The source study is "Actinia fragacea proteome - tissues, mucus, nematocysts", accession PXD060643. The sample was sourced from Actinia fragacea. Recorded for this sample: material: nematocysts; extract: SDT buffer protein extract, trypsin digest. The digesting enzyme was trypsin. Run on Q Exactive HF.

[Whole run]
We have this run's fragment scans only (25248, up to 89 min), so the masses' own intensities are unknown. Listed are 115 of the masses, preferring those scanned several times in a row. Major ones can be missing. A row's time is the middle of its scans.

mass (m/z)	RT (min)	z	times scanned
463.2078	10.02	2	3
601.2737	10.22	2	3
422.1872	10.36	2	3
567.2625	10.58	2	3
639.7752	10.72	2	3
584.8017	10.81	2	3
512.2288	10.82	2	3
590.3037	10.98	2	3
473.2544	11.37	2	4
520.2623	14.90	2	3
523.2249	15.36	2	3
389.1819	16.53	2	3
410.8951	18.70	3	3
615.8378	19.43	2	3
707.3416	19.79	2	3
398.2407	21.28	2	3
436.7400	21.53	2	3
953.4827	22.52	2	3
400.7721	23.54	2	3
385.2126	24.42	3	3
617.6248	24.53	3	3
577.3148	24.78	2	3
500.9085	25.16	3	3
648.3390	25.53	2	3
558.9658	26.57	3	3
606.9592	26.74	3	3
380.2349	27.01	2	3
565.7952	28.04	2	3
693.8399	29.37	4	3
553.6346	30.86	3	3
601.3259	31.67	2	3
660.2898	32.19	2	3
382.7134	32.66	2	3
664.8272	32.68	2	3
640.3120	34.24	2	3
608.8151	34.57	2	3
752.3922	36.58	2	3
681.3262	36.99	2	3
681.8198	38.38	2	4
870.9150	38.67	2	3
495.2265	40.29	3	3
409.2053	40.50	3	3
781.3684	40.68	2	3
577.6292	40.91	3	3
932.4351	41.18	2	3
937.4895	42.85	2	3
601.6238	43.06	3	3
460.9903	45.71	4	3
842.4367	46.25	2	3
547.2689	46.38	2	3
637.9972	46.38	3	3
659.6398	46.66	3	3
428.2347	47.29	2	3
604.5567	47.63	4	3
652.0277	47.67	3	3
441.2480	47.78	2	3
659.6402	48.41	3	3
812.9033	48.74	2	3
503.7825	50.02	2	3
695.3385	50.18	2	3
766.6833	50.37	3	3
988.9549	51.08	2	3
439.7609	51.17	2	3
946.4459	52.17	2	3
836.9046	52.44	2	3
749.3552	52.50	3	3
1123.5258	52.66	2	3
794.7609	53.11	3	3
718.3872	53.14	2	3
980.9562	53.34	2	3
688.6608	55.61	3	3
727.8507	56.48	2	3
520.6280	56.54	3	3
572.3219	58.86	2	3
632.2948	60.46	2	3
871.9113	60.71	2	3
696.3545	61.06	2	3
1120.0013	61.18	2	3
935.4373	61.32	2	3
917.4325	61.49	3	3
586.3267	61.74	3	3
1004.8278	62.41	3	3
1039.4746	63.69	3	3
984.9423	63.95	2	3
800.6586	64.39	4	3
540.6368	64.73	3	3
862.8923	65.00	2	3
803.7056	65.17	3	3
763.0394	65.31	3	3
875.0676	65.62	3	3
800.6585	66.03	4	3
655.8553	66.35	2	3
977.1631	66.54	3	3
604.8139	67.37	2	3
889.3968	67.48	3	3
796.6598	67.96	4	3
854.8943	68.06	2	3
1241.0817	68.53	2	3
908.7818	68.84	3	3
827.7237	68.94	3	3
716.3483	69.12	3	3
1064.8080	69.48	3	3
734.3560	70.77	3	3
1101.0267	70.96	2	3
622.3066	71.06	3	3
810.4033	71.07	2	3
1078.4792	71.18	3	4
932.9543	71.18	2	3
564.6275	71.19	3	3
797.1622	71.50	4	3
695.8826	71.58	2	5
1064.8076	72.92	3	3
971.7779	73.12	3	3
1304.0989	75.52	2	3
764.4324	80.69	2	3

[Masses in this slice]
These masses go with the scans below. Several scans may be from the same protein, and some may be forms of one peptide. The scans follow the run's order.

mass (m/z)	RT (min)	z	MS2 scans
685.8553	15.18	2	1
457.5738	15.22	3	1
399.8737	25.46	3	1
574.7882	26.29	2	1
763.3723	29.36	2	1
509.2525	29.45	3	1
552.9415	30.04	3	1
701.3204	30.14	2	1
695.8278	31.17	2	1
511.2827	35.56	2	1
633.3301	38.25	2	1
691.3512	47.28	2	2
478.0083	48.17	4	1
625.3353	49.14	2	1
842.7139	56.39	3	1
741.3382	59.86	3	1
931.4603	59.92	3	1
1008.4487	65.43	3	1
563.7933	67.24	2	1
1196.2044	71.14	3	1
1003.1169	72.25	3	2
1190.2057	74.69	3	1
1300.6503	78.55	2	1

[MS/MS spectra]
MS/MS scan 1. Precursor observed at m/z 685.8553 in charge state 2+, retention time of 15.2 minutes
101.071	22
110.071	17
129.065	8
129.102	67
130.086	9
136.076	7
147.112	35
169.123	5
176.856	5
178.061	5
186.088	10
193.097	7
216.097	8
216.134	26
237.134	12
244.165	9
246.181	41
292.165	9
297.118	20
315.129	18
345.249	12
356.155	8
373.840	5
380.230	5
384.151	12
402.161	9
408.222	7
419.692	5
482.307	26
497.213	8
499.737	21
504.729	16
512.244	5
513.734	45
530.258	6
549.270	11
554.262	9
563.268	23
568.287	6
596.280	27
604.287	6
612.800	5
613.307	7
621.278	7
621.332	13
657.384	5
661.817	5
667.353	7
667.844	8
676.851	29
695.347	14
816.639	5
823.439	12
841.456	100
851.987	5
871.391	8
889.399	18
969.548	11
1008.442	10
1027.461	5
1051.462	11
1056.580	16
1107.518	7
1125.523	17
What each peak is: y1 at 147.112, y2 at 246.181, y3 at 345.249, y4 at 482.307, y7 at 841.456, y8 at 969.548, y9 at 1056.580, y11++ at 621.332, b3 at 315.129, b4 at 402.161, b5 at 530.258, b8 at 889.399, b9++ at 513.734, b10 at 1125.523, b10++ at 563.268, b11++ at 612.800, y1-H2O at 129.102, y1-NH3 at 130.086, y7-H2O at 823.439, b3-H2O at 297.118, b4-H2O at 384.151, b5-H2O at 512.244, b8-H2O at 871.391, b9-H2O at 1008.442, b9-H2O++ at 504.729, b10-H2O at 1107.518, b10-H2O++ at 554.262, b11-NH3++ at 604.287, precursor-H2O++ at 676.851, int(GQ) at 186.088, int(QS) at 216.097, int(SK) at 216.134, int(HV) at 237.134, int(PFDH) at 497.213, int(PFDHV) at 596.280, int(PFDHVV) at 695.347, Q immonium at 101.071, H immonium at 110.071, b11++ 13C at 613.307
Rank 1: EGQSKPFDHVVK, near certain

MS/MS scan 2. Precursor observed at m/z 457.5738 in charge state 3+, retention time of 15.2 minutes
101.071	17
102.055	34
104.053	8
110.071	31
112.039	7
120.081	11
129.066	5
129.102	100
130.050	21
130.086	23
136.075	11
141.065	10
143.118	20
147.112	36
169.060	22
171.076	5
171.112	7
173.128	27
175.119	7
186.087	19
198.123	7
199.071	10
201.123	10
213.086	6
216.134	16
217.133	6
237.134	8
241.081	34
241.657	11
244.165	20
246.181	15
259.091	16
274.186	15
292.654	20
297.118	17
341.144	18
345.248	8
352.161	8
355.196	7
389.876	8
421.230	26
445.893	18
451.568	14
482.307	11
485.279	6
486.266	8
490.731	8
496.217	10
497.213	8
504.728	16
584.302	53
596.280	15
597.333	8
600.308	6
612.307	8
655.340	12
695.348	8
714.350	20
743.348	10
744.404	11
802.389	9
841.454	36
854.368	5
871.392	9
The same neutral mass as scan 1, in a different charge state and at about the same time. Shared peaks include scan 1's y1, y2, y3, y4 and y7.
What each peak is: y1 at 147.112, y2 at 246.181, y3 at 345.248, y3++ at 173.128, y4 at 482.307, y4++ at 241.657, y5 at 597.333, y6 at 744.404, y7 at 841.454, y7++ at 421.230, y8++ at 485.279, y1-H2O at 129.102, y1-NH3 at 130.086, b2-H2O at 169.060, b3-H2O at 297.118, b8-H2O at 871.392, b9-H2O++ at 504.728, a1 at 102.055, precursor-H2O+++ at 451.568, int(GQ) at 186.087, int(SK-H2O) at 198.123, int(SK) at 216.134, int(HV) at 237.134, int(DHV) at 352.161, int(PFDH) at 497.213, int(PFDHV) at 596.280, int(PFDHVV) at 695.348, Q immonium at 101.071, H immonium at 110.071, F immonium at 120.081
Rank 1: EGQSKPFDHVVK, near certain

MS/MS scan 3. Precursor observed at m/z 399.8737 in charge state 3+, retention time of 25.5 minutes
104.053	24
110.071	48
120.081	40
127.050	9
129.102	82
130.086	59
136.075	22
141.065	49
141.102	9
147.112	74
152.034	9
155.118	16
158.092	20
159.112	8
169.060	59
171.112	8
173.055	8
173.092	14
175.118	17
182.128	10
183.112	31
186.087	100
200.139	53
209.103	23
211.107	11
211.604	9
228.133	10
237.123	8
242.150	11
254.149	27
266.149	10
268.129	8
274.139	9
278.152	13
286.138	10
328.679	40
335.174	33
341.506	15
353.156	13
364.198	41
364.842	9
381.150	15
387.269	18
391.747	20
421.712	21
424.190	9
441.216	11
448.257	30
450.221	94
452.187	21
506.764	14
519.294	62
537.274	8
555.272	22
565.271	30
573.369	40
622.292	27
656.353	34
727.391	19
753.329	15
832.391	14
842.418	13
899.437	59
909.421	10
What each peak is: y1 at 147.112, y2 at 278.152, y3 at 335.174, y4 at 448.257, y5 at 519.294, y6 at 656.353, y6++ at 328.679, y7 at 727.391, y7++ at 364.198, y8 at 842.418, y8++ at 421.712, y9 at 899.437, y9++ at 450.221, y10++ at 506.764, b2 at 186.087, y1-H2O at 129.102, y1-NH3 at 130.086, y9-H2O++ at 441.216, y11-NH3++ at 555.272, b2-NH3 at 169.060, a2 at 158.092, int(IG) at 171.112, int(GD) at 173.055, int(NI-CO) at 200.139, int(AH) at 209.103, int(NI) at 228.133, int(ALG) at 242.150, int(IGD) at 286.138, int(GDAH) at 381.150, M immonium at 104.053, H immonium at 110.071
Rank 1: ANIGDAHALGMK, near certain

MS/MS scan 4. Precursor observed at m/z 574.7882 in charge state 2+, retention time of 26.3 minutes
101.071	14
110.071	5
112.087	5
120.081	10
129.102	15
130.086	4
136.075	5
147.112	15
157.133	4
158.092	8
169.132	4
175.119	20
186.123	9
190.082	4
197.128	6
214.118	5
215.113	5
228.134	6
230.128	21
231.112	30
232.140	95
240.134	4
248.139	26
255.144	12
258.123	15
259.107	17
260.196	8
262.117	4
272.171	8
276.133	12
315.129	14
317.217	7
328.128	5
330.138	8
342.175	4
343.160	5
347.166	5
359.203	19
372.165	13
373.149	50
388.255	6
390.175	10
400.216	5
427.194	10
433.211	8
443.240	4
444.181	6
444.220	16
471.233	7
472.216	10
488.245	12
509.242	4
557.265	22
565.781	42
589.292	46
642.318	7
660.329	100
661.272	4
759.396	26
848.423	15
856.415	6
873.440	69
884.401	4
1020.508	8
What each peak is: y1 at 175.119, y2 at 272.171, y3 at 359.203, y4 at 488.245, y5 at 589.292, y6 at 660.329, y7 at 759.396, y8 at 873.440, y9 at 1020.508, b2 at 276.133, b3 at 390.175, y1-NH3 at 158.092, y2-NH3 at 255.144, y3-NH3 at 342.175, y6-H2O at 642.318, y8-NH3 at 856.415, b2-H2O at 258.123, b2-NH3 at 259.107, b3-H2O at 372.165, b3-NH3 at 373.149, b4-H2O at 471.233, b4-NH3 at 472.216, a1 at 101.071, a2 at 248.139, precursor-H2O++ at 565.781, int(NV-CO) at 186.123, int(NV) at 214.118, int(FN) at 262.117, R-NH3 immonium at 112.087, F immonium at 120.081
Rank 1: QFNVATESPR, near certain

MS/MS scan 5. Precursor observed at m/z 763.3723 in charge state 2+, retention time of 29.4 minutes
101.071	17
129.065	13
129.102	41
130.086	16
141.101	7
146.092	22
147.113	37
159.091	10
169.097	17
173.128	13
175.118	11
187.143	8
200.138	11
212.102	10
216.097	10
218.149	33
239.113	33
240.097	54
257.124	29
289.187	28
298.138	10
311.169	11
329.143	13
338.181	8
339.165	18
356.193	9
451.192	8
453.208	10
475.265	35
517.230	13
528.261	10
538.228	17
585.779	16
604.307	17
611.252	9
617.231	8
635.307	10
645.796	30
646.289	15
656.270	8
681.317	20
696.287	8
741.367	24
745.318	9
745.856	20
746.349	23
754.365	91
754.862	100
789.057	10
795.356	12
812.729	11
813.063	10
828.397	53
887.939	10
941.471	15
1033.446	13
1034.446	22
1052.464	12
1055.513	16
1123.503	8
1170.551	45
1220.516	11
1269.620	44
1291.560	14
What each peak is: y1 at 147.113, y2 at 218.149, y3 at 289.187, y4 at 475.265, y5 at 604.307, y6 at 741.367, y7 at 828.397, y9++ at 528.261, y10 at 1170.551, y10++ at 585.779, y11 at 1269.620, y11++ at 635.307, b2 at 257.124, b3 at 356.193, y1-H2O at 129.102, y1-NH3 at 130.086, y2-H2O at 200.138, b2-H2O at 239.113, b2-NH3 at 240.097, b3-H2O at 338.181, b3-NH3 at 339.165, b4-H2O at 453.208, b6-NH3 at 681.317, b9-NH3 at 1034.446, b11-NH3 at 1291.560, b11-H2O++ at 645.796, b11-NH3++ at 646.289, a1 at 101.071, precursor-H2O++ at 754.365, precursor-NH3++ at 754.862, int(VDN) at 329.143, W immonium at 159.091
Rank 1: QQVDNLSHEWAAK, near certain

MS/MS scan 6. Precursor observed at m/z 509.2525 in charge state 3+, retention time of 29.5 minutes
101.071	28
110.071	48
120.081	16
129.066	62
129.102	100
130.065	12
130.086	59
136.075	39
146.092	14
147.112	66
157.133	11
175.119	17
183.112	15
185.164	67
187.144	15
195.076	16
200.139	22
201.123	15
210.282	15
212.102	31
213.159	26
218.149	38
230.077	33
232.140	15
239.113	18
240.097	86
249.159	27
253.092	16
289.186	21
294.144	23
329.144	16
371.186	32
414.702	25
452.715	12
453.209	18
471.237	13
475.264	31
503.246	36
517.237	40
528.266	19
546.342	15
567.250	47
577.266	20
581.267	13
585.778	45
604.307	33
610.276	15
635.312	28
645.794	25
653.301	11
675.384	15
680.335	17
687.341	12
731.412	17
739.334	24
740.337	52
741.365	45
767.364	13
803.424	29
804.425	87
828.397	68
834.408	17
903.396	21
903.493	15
The same neutral mass as scan 5, in a different charge state and at about the same time. Shared peaks include scan 5's y3, y4, y5, y6, y7, y9++, y10++ and y11++.
What each peak is: y1 at 147.112, y2 at 218.149, y3 at 289.186, y4 at 475.264, y5 at 604.307, y6 at 741.365, y6++ at 371.186, y7 at 828.397, y7++ at 414.702, y9++ at 528.266, y10++ at 585.778, y11++ at 635.312, y1-H2O at 129.102, y1-NH3 at 130.086, y2-H2O at 200.139, y2-NH3 at 201.123, y5-NH3++ at 294.144, y10-NH3++ at 577.266, b2-H2O at 239.113, b2-NH3 at 240.097, b4-H2O at 453.209, b5-H2O at 567.250, b6-H2O at 680.335, b7-H2O at 767.364, b8-H2O++ at 452.715, b9-H2O++ at 517.237, b10-H2O++ at 610.276, b11-H2O++ at 645.794, a1 at 101.071, precursor-H2O+++ at 503.246, int(DN) at 230.077, int(VDN) at 329.144, H immonium at 110.071
Rank 1: QQVDNLSHEWAAK, near certain

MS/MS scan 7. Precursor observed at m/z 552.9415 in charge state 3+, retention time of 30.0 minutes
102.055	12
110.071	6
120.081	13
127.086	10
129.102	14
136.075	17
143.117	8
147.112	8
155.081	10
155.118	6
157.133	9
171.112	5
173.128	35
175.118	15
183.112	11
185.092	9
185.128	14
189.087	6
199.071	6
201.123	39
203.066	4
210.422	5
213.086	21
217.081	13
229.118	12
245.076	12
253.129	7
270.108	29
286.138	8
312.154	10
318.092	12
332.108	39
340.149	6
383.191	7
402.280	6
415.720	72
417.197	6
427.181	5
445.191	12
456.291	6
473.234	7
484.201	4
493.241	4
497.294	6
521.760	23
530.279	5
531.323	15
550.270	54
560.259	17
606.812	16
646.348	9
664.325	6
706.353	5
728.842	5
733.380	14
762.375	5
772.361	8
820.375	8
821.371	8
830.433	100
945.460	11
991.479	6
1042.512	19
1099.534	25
What each peak is: y1 at 175.118, y3 at 402.280, y4 at 531.323, y5 at 646.348, y6 at 733.380, y7 at 830.433, y7++ at 415.720, y8 at 945.460, y8++ at 473.234, y9 at 1042.512, y9++ at 521.760, y10 at 1099.534, y10++ at 550.270, y11++ at 606.812, y12++ at 664.325, y13++ at 728.842, y14++ at 772.361, b2 at 201.123, b4 at 445.191, b2-H2O at 183.112, b3-H2O at 312.154, b4-H2O at 427.181, a2 at 173.128, a4 at 417.197, int(GP-CO) at 127.086, int(LG-CO) at 143.117, int(GP) at 155.081, int(LG) at 171.112, int(PS) at 185.092, int(SE-CO) at 189.087, int(SE-H2O) at 199.071, int(SD) at 203.066, int(PD) at 213.086, int(SE) at 217.081, int(DL) at 229.118, int(ED) at 245.076, int(GPD) at 270.108, int(DLG) at 286.138, int(SED) at 332.108, int(DLGP) at 383.191, E immonium at 102.055
Rank 1: LSEDLGPDPSDEKVR, near certain

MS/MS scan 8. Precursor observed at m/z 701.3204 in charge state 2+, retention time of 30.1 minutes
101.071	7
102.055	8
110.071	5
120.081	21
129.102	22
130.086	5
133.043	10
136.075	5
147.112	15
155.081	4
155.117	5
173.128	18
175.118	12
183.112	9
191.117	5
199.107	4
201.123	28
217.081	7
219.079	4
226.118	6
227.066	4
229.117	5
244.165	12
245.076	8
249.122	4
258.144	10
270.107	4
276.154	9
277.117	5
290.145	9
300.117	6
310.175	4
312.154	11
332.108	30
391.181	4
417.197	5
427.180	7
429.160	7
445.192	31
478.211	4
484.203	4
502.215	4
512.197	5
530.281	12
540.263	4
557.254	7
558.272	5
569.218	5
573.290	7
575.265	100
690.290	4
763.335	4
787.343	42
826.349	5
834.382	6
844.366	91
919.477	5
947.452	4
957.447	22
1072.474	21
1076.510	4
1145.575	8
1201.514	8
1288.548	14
Against scan 7, the neutral mass is about 255.18 Da lighter. Recurring here: that scan's b2 and b4. Moved by the same mass: that scan's y4 to 276.154 (y2 here), y5 to 391.181 (y3 here), y6 to 478.211 (y4 here), y7 to 575.265 (y5 here), y8 to 690.290 (y6 here).
What each peak is: y1 at 147.112, y2 at 276.154, y3 at 391.181, y4 at 478.211, y5 at 575.265, y6 at 690.290, y7 at 787.343, y8 at 844.366, y9 at 957.447, y10 at 1072.474, y11 at 1201.514, y12 at 1288.548, b2 at 201.123, b4 at 445.192, b5 at 558.272, y1-H2O at 129.102, y1-NH3 at 130.086, y2-H2O at 258.144, y5-H2O at 557.254, y8-H2O at 826.349, b2-H2O at 183.112, b3-H2O at 312.154, b4-H2O at 427.180, b5-H2O at 540.263, a2 at 173.128, a4 at 417.197, a5 at 530.281, int(GP) at 155.081, int(SE) at 217.081, int(ED-H2O) at 227.066, int(DL) at 229.117, int(ED) at 245.076, int(GPD) at 270.107, int(DPS) at 300.117, int(SED) at 332.108, int(PSDE) at 429.160, int(PDPSD) at 512.197, E immonium at 102.055
Rank 1: LSEDLGPDPSDEK, near certain

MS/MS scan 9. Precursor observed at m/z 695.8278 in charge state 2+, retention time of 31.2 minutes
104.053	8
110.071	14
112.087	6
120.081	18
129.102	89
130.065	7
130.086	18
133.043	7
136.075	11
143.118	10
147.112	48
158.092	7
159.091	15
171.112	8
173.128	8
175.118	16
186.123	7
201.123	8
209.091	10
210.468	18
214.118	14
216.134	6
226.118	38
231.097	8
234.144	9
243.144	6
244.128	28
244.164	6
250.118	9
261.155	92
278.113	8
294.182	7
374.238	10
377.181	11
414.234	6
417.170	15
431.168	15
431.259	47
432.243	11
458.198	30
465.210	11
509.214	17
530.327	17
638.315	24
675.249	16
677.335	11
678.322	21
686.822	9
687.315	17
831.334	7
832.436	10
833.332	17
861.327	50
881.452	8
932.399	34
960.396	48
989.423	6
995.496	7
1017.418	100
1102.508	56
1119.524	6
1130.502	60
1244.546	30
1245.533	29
What each peak is: y1 at 147.112, y2 at 261.155, y3 at 374.238, y4 at 431.259, y5 at 530.327, y10 at 1119.524, y11++ at 638.315, b4 at 458.198, b6 at 675.249, b7 at 861.327, b7++ at 431.168, b8 at 960.396, b9 at 1017.418, b9++ at 509.214, b10 at 1130.502, b11 at 1244.546, y1-H2O at 129.102, y1-NH3 at 130.086, y2-H2O at 243.144, y2-NH3 at 244.128, y4-NH3 at 414.234, a7 at 833.332, a8 at 932.399, a9 at 989.423, a10 at 1102.508, precursor-H2O++ at 686.822, precursor-NH3++ at 687.315, int(GI-CO) at 143.118, int(GI) at 171.112, R-NH3 immonium at 112.087, C(cam) immonium at 133.043, W immonium at 159.091
Rank 1: DRADC[Carbamidomethyl]GWVGINK, near certain

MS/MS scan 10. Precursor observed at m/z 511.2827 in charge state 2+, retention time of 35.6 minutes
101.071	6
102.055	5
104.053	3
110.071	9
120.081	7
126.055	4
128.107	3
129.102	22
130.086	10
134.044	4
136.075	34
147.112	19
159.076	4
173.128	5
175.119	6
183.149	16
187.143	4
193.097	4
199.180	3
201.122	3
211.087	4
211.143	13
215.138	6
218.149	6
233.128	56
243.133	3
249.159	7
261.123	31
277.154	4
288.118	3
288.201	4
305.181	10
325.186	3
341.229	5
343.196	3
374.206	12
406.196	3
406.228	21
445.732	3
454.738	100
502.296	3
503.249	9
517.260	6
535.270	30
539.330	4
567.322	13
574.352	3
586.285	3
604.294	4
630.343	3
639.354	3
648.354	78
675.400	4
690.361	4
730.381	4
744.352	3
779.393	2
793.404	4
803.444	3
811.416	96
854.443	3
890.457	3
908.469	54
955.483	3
What each peak is: y1 at 147.112, y2 at 218.149, y3 at 305.181, y4 at 406.228, y5 at 535.270, y6 at 648.354, y7 at 811.416, y8 at 908.469, y8++ at 454.738, b2 at 211.143, b3 at 374.206, y1-H2O at 129.102, y1-NH3 at 130.086, y2-NH3 at 201.122, y5-H2O at 517.260, y6-H2O at 630.343, y7-H2O at 793.404, y8-H2O at 890.457, y8-H2O++ at 445.732, a2 at 183.149, int(SA) at 159.076, int(LE-CO) at 215.138, int(PY-CO) at 233.128, int(LE) at 243.133, int(YL-CO) at 249.159, int(PY) at 261.123, int(YL) at 277.154, int(YLE) at 406.196, int(PYLE) at 503.249, int(PYLET) at 604.294, E immonium at 102.055, Y immonium at 136.075
Rank 1: IPYLETSAK, near certain

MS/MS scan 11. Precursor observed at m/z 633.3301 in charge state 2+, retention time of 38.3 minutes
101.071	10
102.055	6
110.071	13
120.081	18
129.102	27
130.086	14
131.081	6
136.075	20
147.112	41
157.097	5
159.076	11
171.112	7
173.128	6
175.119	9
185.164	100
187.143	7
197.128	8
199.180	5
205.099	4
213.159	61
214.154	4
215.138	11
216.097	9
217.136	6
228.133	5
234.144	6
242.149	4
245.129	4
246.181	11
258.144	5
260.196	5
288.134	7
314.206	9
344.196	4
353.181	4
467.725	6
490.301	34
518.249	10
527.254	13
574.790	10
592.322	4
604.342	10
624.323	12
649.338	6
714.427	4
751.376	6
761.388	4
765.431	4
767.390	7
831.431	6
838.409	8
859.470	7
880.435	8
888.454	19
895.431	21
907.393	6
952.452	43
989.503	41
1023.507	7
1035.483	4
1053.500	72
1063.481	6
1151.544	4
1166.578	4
What each peak is: y1 at 147.112, y2 at 246.181, y4 at 490.301, y5 at 604.342, y6 at 751.376, y7 at 838.409, y8 at 895.431, y9 at 952.452, y10 at 1053.500, y10++ at 527.254, y11 at 1166.578, b2 at 213.159, b3 at 314.206, y1-H2O at 129.102, y1-NH3 at 130.086, y8-CH4SO at 831.431, y9-CH4SO at 888.454, y9-H2O++ at 467.725, y10-CH4SO at 989.503, y10-H2O at 1035.483, y10-H2O++ at 518.249, y11-H2O++ at 574.790, a2 at 185.164, precursor-H2O++ at 624.323, int(TG-CO) at 131.081, int(TG) at 159.076, int(LT-CO) at 187.143, int(LT-H2O) at 197.128, int(LT) at 215.138, int(TGG) at 216.097, int(PF) at 245.129, int(PFV) at 344.196, F immonium at 120.081
Rank 1: VLTGGSM[Oxidation]NPFVK, near certain

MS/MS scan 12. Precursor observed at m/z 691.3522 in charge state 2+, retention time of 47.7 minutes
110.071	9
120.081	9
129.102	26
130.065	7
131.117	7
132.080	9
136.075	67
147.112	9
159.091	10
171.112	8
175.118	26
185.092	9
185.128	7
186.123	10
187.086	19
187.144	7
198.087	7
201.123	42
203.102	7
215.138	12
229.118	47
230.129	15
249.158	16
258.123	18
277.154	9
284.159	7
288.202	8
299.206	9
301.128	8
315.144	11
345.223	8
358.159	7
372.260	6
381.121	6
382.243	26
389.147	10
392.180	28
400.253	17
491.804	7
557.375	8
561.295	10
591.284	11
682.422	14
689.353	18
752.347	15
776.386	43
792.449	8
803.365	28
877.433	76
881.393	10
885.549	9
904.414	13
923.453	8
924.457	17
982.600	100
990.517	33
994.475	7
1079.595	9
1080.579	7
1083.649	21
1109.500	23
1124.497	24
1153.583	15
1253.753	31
What each peak is: y1 at 175.118, y2 at 288.202, y3 at 345.223, y5 at 561.295, y7 at 689.353, y8 at 776.386, y9 at 877.433, y10 at 990.517, y11 at 1153.583, b2 at 229.118, b3 at 392.180, a2 at 201.123, Y immonium at 136.075
Rank 1: DIYLTSGASEGIR, near certain
Probable co-eluting peptide: AWGYTPDGNWSK [z=2] - y1 at 147.112, b2 at 258.123, b3 at 315.144, y5 at 591.284, y7 at 803.365, y8 at 904.414, y10 at 1124.497

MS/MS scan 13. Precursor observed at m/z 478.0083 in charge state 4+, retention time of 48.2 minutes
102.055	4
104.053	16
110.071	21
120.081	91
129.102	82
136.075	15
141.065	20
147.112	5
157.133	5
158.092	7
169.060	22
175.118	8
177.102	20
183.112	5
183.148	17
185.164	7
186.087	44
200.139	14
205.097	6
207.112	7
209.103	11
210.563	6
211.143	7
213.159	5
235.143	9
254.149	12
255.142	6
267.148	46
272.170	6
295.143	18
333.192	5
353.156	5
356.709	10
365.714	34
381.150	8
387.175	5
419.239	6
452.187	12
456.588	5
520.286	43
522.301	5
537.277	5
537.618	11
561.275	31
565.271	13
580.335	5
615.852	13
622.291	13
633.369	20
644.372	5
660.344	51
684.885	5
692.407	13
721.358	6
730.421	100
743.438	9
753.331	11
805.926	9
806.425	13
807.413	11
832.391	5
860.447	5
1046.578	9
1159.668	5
Compared with scan 3, the neutral mass is about 711.40 Da heavier. Recurring here: scan 3's b2. Moved by the same mass, divided by the ion's charge: scan 3's y3 to 1046.578 (y9 here), y4 to 1159.668 (y10 here), y9++ to 805.926 (y15++ here).
What each peak is: y1 at 175.118, y2 at 272.170, y3 at 419.239, y4 at 520.286, y5 at 633.369, y6 at 730.421, y6++ at 365.714, y9 at 1046.578, y10 at 1159.668, y10++ at 580.335, y11++ at 615.852, y12+++ at 456.588, y15++ at 805.926, y15+++ at 537.618, b2 at 186.087, y2-NH3 at 255.142, y6-H2O++ at 356.709, b2-NH3 at 169.060, a2 at 158.092, int(PL-CO) at 183.148, int(AH) at 209.103, int(PL) at 211.143, int(GDAH) at 381.150, M immonium at 104.053, H immonium at 110.071, F immonium at 120.081, y15++ 13C at 806.425
Rank 1: ANIGDAHALGMKPLTFPR, near certain

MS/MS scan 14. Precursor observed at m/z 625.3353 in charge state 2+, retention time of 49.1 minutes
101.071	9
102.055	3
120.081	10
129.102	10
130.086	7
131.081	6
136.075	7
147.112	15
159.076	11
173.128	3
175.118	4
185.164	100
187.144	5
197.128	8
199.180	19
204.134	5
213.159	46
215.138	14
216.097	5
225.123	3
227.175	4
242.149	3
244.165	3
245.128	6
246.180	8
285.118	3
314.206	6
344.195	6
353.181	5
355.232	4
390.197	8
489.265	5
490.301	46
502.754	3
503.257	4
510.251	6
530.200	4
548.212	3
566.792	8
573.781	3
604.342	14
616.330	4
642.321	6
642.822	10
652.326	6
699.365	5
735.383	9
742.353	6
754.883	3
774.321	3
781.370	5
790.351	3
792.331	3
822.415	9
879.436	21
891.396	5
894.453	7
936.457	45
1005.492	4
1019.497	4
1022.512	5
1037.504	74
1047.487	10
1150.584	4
Relative to scan 11, this peptide measures about 15.99 Da lighter. Recurring here: scan 11's b2, b3, y1, y2, y4 and y5. Shifted by that mass: that scan's y6 to 735.383, y7 to 822.415, y8 to 879.436, y9 to 936.457, y10 to 1037.504.
What each peak is: y1 at 147.112, y2 at 246.180, y4 at 490.301, y5 at 604.342, y6 at 735.383, y7 at 822.415, y8 at 879.436, y9 at 936.457, y10 at 1037.504, y11 at 1150.584, b2 at 213.159, b3 at 314.206, y1-H2O at 129.102, y1-NH3 at 130.086, y10-H2O at 1019.497, y10-H2O++ at 510.251, y11-H2O++ at 566.792, b8-H2O at 742.353, a2 at 185.164, precursor-H2O++ at 616.330, int(TG-CO) at 131.081, int(TG) at 159.076, int(LT-CO) at 187.144, int(LT-H2O) at 197.128, int(LT) at 215.138, int(TGG) at 216.097, int(PF) at 245.128, int(PFV) at 344.195, F immonium at 120.081
Rank 1: VLTGGSMNPFVK, near certain
Probable co-eluting peptide: LIQLEYVGEGK [z=2] - y2 at 204.134, b2 at 227.175, b3 at 355.232, y4 at 390.197, y5 at 489.265, y6 at 652.326, y7 at 781.370, y8 at 894.453, y9 at 1022.512

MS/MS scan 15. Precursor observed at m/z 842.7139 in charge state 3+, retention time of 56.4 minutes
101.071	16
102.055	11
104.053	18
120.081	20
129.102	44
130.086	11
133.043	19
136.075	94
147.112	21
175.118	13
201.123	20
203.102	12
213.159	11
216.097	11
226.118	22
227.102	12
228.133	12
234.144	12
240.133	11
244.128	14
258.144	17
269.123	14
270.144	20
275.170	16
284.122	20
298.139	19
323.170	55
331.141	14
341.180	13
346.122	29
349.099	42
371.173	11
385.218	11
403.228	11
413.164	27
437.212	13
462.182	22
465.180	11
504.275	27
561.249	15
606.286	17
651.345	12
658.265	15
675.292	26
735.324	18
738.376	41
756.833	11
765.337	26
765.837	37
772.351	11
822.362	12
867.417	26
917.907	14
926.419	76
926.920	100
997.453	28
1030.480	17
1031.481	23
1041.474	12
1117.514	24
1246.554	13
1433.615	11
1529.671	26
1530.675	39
What each peak is: y1 at 147.112, y2 at 275.170, y3 at 403.228, y4 at 504.275, y5 at 651.345, y6 at 738.376, y7 at 867.417, y8 at 1030.480, y9 at 1117.514, y10 at 1246.554, y13 at 1529.671, y13++ at 765.337, y16++ at 926.419, b3 at 349.099, b4 at 462.182, b5 at 561.249, b6 at 675.292, b7 at 772.351, b9 at 997.453, y1-H2O at 129.102, y1-NH3 at 130.086, y2-NH3 at 258.144, y3-H2O at 385.218, y4-NH3++ at 244.128, y16-NH3++ at 917.907, b6-NH3 at 658.265, int(LV) at 213.159, int(PQ) at 226.118, int(PGE) at 284.122, int(PPQ) at 323.170, int(GC[Carbamidomethyl]L) at 331.141, int(EES) at 346.122, int(PGEE) at 413.164, int(NPPQ) at 437.212, int(PPQPGE) at 606.286, Q immonium at 101.071, E immonium at 102.055, M immonium at 104.053, F immonium at 120.081, C(cam) immonium at 133.043, Y immonium at 136.075, y13++ 13C at 765.837, y16++ 13C at 926.920, y13 13C at 1530.675
Rank 1: MGC[Carbamidomethyl]LVNPPQPGEESYESFTQQK, near certain

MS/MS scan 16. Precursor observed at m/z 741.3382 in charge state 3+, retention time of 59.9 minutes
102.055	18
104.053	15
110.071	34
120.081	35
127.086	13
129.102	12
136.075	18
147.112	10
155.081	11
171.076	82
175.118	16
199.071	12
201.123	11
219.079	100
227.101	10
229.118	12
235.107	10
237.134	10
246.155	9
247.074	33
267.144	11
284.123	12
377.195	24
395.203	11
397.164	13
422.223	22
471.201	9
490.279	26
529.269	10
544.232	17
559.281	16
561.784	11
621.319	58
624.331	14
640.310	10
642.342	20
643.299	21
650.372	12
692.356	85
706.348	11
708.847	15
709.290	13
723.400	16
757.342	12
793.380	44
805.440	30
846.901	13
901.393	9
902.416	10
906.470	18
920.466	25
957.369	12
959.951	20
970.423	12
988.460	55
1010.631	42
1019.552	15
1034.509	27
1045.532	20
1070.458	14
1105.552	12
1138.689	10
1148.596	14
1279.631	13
What each peak is: y1 at 147.112, y4 at 422.223, y5 at 559.281, y6 at 706.348, y7 at 793.380, y8 at 906.470, y9 at 1019.552, y10 at 1148.596, y11 at 1279.631, y12++ at 708.847, y14++ at 846.901, y16++ at 959.951, y17++ at 988.460, b2 at 247.074, y1-H2O at 129.102, y15-H2O++ at 902.416, a2 at 219.079, int(GPE) at 284.123, E immonium at 102.055, M immonium at 104.053, H immonium at 110.071, F immonium at 120.081
Rank 1: DMGPEFEHMELISFHSTSK, near certain

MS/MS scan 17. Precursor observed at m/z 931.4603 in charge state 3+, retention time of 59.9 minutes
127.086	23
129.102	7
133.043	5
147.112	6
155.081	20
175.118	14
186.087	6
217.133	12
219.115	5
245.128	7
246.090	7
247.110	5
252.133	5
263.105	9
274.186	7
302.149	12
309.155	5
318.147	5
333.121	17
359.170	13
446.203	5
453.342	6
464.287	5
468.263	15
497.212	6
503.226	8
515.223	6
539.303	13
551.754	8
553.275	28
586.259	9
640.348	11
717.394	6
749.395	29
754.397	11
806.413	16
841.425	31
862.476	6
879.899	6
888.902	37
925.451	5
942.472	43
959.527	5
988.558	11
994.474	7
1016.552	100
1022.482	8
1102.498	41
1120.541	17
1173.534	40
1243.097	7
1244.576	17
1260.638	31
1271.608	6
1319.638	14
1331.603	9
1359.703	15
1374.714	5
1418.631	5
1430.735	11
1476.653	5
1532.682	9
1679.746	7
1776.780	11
What each peak is: y1 at 175.118, y2 at 274.186, y4 at 468.263, y5 at 539.303, y6 at 640.348, y7 at 754.397, y8 at 841.425, y9 at 942.472, y10 at 1102.498, y10++ at 551.754, y11 at 1173.534, y12 at 1244.576, y13 at 1331.603, y14 at 1418.631, y16 at 1532.682, y17 at 1679.746, y18++ at 888.902, y21++ at 1022.482, y23++ at 1120.541, y27++ at 1319.638, b2 at 155.081, b3 at 252.133, b4 at 309.155, b6 at 553.275, b8 at 749.395, b9 at 806.413, b11 at 1016.552, b15 at 1374.714, y18-H2O++ at 879.899, a2 at 127.086, a11 at 988.558, precursor-H2O+++ at 925.451, int(PF-CO) at 217.133, int(PF) at 245.128, int(GPF) at 302.149, int(AC[Carbamidomethyl]T) at 333.121, int(PFGG) at 359.170, int(PFGGS) at 446.203, int(PVGPI) at 464.287, C(cam) immonium at 133.043
Rank 1: GPPGPFPVGPIPFGGSSAAC[Carbamidomethyl]TSNTAGHVR, near certain

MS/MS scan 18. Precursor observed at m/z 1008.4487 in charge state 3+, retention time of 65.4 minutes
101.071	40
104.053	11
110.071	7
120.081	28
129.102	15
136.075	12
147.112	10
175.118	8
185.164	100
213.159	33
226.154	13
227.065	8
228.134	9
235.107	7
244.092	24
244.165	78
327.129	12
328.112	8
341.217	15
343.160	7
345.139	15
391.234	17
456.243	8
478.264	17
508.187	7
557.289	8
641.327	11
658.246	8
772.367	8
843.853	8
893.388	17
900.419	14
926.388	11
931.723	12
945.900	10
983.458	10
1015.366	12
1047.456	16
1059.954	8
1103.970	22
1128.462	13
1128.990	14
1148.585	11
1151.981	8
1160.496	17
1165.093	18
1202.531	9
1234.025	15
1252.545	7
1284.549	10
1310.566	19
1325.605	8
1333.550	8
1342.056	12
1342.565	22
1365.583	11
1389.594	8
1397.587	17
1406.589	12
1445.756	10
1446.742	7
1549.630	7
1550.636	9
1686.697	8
What each peak is: y1 at 147.112, y2 at 244.165, y3 at 391.234, y4 at 478.264, y5 at 641.327, y6 at 772.367, y8 at 900.419, y9 at 1047.456, y13 at 1549.630, y14 at 1686.697, y14++ at 843.853, y16++ at 945.900, y18++ at 1059.954, y20++ at 1160.496, y21++ at 1234.025, y22++ at 1284.549, y23++ at 1342.056, b2 at 213.159, b3 at 341.217, b4 at 456.243, b5 at 557.289, y1-H2O at 129.102, y2-H2O at 226.154, y9-CH4SO at 983.458, y20-NH3++ at 1151.981, y22-CH4SO++ at 1252.545, y23-NH3++ at 1333.550, y24-NH3++ at 1397.587, a2 at 185.164, int(VQ) at 228.134, int(SF) at 235.107, int(QD) at 244.092, int(QDT-H2O) at 327.129, int(VQD) at 343.160, int(QDT) at 345.139, Q immonium at 101.071, M immonium at 104.053, H immonium at 110.071, F immonium at 120.081, Y immonium at 136.075, y23++ 13C at 1342.565, y13 13C at 1550.636
Rank 1: LVQDTFNSVEGFHC[Carbamidomethyl]NEVM[Oxidation]GAMYSFPK, near certain

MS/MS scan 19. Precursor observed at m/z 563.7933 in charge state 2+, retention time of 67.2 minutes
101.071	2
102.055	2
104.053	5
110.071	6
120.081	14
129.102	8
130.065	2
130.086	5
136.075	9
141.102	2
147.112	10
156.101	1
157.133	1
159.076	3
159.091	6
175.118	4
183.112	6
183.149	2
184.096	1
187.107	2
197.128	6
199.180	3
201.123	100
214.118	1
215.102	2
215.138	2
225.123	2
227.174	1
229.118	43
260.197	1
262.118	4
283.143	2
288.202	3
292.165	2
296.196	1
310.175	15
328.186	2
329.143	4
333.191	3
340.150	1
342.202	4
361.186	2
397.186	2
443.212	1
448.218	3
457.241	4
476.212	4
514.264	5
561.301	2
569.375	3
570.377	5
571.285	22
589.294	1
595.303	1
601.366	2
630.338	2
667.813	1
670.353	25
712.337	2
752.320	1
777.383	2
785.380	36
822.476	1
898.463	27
What each peak is: y1 at 147.112, y2 at 310.175, y3 at 457.241, y4 at 514.264, y5 at 571.285, y7 at 785.380, y8 at 898.463, b2 at 229.118, b3 at 342.202, y1-H2O at 129.102, y1-NH3 at 130.086, y2-H2O at 292.165, b6-H2O at 595.303, a2 at 201.123, int(DV-CO) at 187.107, int(LI-CO) at 199.180, int(VGG) at 214.118, int(DV) at 215.102, int(LI) at 227.174, int(GGF) at 262.118, int(IDV) at 328.186, int(DVGG) at 329.143, int(VGGF) at 361.186, F immonium at 120.081, Y immonium at 136.075
Rank 1: DLIDVGGFYK, near certain

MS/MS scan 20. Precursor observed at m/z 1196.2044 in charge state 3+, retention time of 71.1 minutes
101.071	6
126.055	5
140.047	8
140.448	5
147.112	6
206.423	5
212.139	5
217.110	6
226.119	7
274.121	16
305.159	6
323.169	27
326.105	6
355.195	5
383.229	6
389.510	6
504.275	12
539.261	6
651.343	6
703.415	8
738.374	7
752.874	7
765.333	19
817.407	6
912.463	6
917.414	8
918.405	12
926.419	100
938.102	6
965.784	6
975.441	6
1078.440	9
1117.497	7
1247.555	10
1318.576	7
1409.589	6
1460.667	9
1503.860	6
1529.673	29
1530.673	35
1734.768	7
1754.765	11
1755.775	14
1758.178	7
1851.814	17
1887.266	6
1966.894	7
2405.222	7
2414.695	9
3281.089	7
What each peak is: y1 at 147.112, y4 at 504.275, y5 at 651.343, y6 at 738.374, y9 at 1117.497, y13 at 1529.673, y13++ at 765.333, y15 at 1754.765, y16 at 1851.814, y16++ at 926.419, y17 at 1966.894, b2 at 274.121, b9 at 912.463, b12 at 1247.555, b16 at 1734.768, y16-H2O++ at 917.414, b5-H2O at 539.261, int(PQ) at 226.119, int(PPQ) at 323.169, int(PSVV) at 383.229, Q immonium at 101.071, y13 13C at 1530.673, y15 13C at 1755.775
Rank 1: LC[Carbamidomethyl]PSVVGQAM[Oxidation]MGC[Carbamidomethyl]LVN[Deamidated]PPQPGEESYESFTQQK with an M+1 precursor, likely

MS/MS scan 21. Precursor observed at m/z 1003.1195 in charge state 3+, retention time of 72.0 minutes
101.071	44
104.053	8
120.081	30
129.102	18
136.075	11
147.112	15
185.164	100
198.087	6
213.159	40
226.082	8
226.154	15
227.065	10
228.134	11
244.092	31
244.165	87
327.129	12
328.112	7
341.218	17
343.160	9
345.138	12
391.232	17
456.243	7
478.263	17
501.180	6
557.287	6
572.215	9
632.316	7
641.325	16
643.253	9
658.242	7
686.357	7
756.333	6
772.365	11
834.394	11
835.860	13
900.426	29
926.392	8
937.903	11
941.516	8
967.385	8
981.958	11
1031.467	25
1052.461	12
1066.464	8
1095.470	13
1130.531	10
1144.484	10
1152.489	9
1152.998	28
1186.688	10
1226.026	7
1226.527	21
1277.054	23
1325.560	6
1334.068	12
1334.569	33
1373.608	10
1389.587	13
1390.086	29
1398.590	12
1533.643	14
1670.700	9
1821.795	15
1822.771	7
Compared with scan 18, the neutral mass is about 15.99 Da lighter. The peaks in common include scan 18's b5, y1, y2, y3, y4, y5, y6 and y8. Shifted by that mass, divided by the ion's charge: that scan's y9 to 1031.467, y13 to 1533.643, y14 to 1670.700, y14++ to 835.860, y16++ to 937.903.
What each peak is: y1 at 147.112, y2 at 244.165, y3 at 391.232, y4 at 478.263, y5 at 641.325, y6 at 772.365, y8 at 900.426, y9 at 1031.467, y10 at 1130.531, y12 at 1373.608, y13 at 1533.643, y14 at 1670.700, y14++ at 835.860, y16++ at 937.903, y19++ at 1095.470, y20++ at 1152.489, y21++ at 1226.026, y23++ at 1334.068, b2 at 213.159, b3 at 341.218, b4 at 456.243, b5 at 557.287, y1-H2O at 129.102, y2-H2O at 226.154, y23-NH3++ at 1325.560, y24-NH3++ at 1389.587, a2 at 185.164, int(VQ) at 228.134, int(QD) at 244.092, int(QDT-H2O) at 327.129, int(VQD) at 343.160, int(QDT) at 345.138, Q immonium at 101.071, M immonium at 104.053, F immonium at 120.081, Y immonium at 136.075, y23++ 13C at 1334.569, y24-NH3++ 13C at 1390.086
Rank 1: LVQDTFNSVEGFHC[Carbamidomethyl]NEVMGAMYSFPK, near certain

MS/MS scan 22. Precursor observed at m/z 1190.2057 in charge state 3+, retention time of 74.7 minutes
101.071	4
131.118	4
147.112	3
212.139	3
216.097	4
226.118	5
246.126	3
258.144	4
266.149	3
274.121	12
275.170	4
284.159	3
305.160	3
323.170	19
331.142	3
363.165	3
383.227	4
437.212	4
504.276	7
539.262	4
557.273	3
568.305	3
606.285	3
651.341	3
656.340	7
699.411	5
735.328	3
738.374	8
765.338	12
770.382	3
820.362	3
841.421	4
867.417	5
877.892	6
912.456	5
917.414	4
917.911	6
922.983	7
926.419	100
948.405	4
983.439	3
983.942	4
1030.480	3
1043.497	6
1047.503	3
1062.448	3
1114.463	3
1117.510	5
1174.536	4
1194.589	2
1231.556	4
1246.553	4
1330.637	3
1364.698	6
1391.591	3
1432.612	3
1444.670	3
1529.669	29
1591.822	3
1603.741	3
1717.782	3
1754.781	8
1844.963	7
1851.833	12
Against scan 15, this peptide measures about 1042.48 Da heavier. Recurring here: that scan's y6, y7, y8, y9, y10, y13, y13++ and y16++. Moved by the same mass: scan 15's b3 to 1391.591 (b13 here), b5 to 1603.741 (b15 here), b6 to 1717.782 (b16 here).
What each peak is: y1 at 147.112, y2 at 275.170, y4 at 504.276, y5 at 651.341, y6 at 738.374, y7 at 867.417, y8 at 1030.480, y9 at 1117.510, y10 at 1246.553, y12 at 1432.612, y13 at 1529.669, y13++ at 765.338, y15 at 1754.781, y15++ at 877.892, y16 at 1851.833, y16++ at 926.419, y17++ at 983.439, b2 at 274.121, b5 at 557.273, b6 at 656.340, b8 at 841.421, b9 at 912.456, b10 at 1043.497, b11 at 1174.536, b12 at 1231.556, b13 at 1391.591, b15 at 1603.741, b16 at 1717.782, y2-NH3 at 258.144, y14-H2O++ at 820.362, y16-H2O++ at 917.414, y16-NH3++ at 917.911, b5-H2O at 539.262, a2 at 246.126, int(PQ) at 226.118, int(PSV-H2O) at 266.149, int(PSV) at 284.159, int(PPQ) at 323.170, int(QAM) at 331.142, int(PSVV) at 383.227, int(NPPQ) at 437.212, int(PSVVGQ) at 568.305, int(PPQPGE) at 606.285, Q immonium at 101.071, y17++ 13C at 983.942
Rank 1: LC[Carbamidomethyl]PSVVGQAMMGC[Carbamidomethyl]LVNPPQPGEESYESFTQQK, very likely

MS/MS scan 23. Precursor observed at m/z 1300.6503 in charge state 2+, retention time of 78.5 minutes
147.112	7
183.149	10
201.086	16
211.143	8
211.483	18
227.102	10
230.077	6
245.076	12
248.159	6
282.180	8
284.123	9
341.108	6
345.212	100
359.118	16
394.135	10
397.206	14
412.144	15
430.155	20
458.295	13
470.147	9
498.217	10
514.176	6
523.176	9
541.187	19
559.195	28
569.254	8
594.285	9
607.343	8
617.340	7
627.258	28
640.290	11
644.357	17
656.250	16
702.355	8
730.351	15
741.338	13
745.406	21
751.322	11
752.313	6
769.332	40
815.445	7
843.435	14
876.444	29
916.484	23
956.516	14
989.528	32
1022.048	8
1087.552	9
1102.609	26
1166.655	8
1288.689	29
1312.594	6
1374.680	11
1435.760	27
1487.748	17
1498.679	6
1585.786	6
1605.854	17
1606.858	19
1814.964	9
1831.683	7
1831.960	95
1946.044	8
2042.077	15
What each peak is: none made
Rank 1: no reliable match

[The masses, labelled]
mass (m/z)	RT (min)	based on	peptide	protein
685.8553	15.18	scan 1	EGQSKPFDHVVK	alanine transaminase (A0A6P8ICA3)
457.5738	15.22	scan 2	EGQSKPFDHVVK	alanine transaminase (A0A6P8ICA3)
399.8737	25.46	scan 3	ANIGDAHALGMK	alanine transaminase (A0A6P8ICA3)
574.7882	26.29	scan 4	QFNVATESPR	Ras-like protein RAS2 (A0A6P8H372)
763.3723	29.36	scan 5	QQVDNLSHEWAAK	Citrate synthase (A0A6P8HZ75)
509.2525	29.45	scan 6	QQVDNLSHEWAAK	Citrate synthase (A0A6P8HZ75)
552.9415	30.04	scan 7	LSEDLGPDPSDEKVR	Citrate synthase (A0A6P8HZ75)
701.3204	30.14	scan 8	LSEDLGPDPSDEK	Citrate synthase (A0A6P8HZ75)
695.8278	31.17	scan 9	DRADC[Carbamidomethyl]GWVGINK	Integumentary mucin C.1-like (A0A6P8IC48)
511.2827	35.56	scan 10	IPYLETSAK	Ras-like protein RAS2 (A0A6P8H372)
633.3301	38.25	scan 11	VLTGGSM[Oxidation]NPFVK	alanine transaminase (A0A6P8ICA3)
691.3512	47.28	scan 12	DIYLTSGASEGIR	alanine transaminase (A0A6P8ICA3)
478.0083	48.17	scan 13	ANIGDAHALGMKPLTFPR	alanine transaminase (A0A6P8ICA3)
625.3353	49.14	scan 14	VLTGGSMNPFVK	alanine transaminase (A0A6P8ICA3)
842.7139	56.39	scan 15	MGC[Carbamidomethyl]LVNPPQPGEESYESFTQQK	alanine transaminase (A0A6P8ICA3)
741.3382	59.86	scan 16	DMGPEFEHMELISFHSTSK	alanine transaminase (A0A6P8ICA3)
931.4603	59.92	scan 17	GPPGPFPVGPIPFGGSSAAC[Carbamidomethyl]TSNTAGHVR	Ficolin-2-like (A0A6P8IEA9)
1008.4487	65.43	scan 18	LVQDTFNSVEGFHC[Carbamidomethyl]NEVM[Oxidation]GAMYSFPK	alanine transaminase (A0A6P8ICA3)
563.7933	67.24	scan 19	DLIDVGGFYK	Ficolin-2-like (A0A6P8IEA9)
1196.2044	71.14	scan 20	LC[Carbamidomethyl]PSVVGQAM[Oxidation]MGC[Carbamidomethyl]LVN[Deamidated]PPQPGEESYESFTQQK with an M+1 precursor (uncertain)	alanine transaminase (A0A6P8ICA3), if the peptide is right
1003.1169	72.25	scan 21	LVQDTFNSVEGFHC[Carbamidomethyl]NEVMGAMYSFPK	alanine transaminase (A0A6P8ICA3)
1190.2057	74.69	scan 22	LC[Carbamidomethyl]PSVVGQAMMGC[Carbamidomethyl]LVNPPQPGEESYESFTQQK	alanine transaminase (A0A6P8ICA3)
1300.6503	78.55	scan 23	unknown	-

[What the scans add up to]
- Scans 1, 2, 3, 11, 12, 13, 14, 15, 16, 18, 21 and 22: 9 peptides of alanine transaminase (LOC116300404, A0A6P8ICA3, Actinia tenebrosa). These scans cover residues 39-50, 73-102, 171-183, 315-333, 367-398 and 411-436 of its 515 residues. Scan 20 may belong here too.
- Scans 4 and 10: 2 peptides of Ras-like protein RAS2 (LOC116288200, A0A6P8H372, Actinia tenebrosa). These scans cover residues 148-156 and 174-183 of its 196 residues.
- Scans 5, 6, 7 and 8: 3 peptides of Citrate synthase (LOC116294454, A0A6P8HZ75, Actinia tenebrosa). These scans cover residues 140-152 and 322-336 of its 470 residues.
- Scans 17 and 19: 2 peptides of Ficolin-2-like (LOC116299610, A0A6P8IEA9, Actinia tenebrosa). These scans cover residues 80-108 and 268-277 of its 356 residues.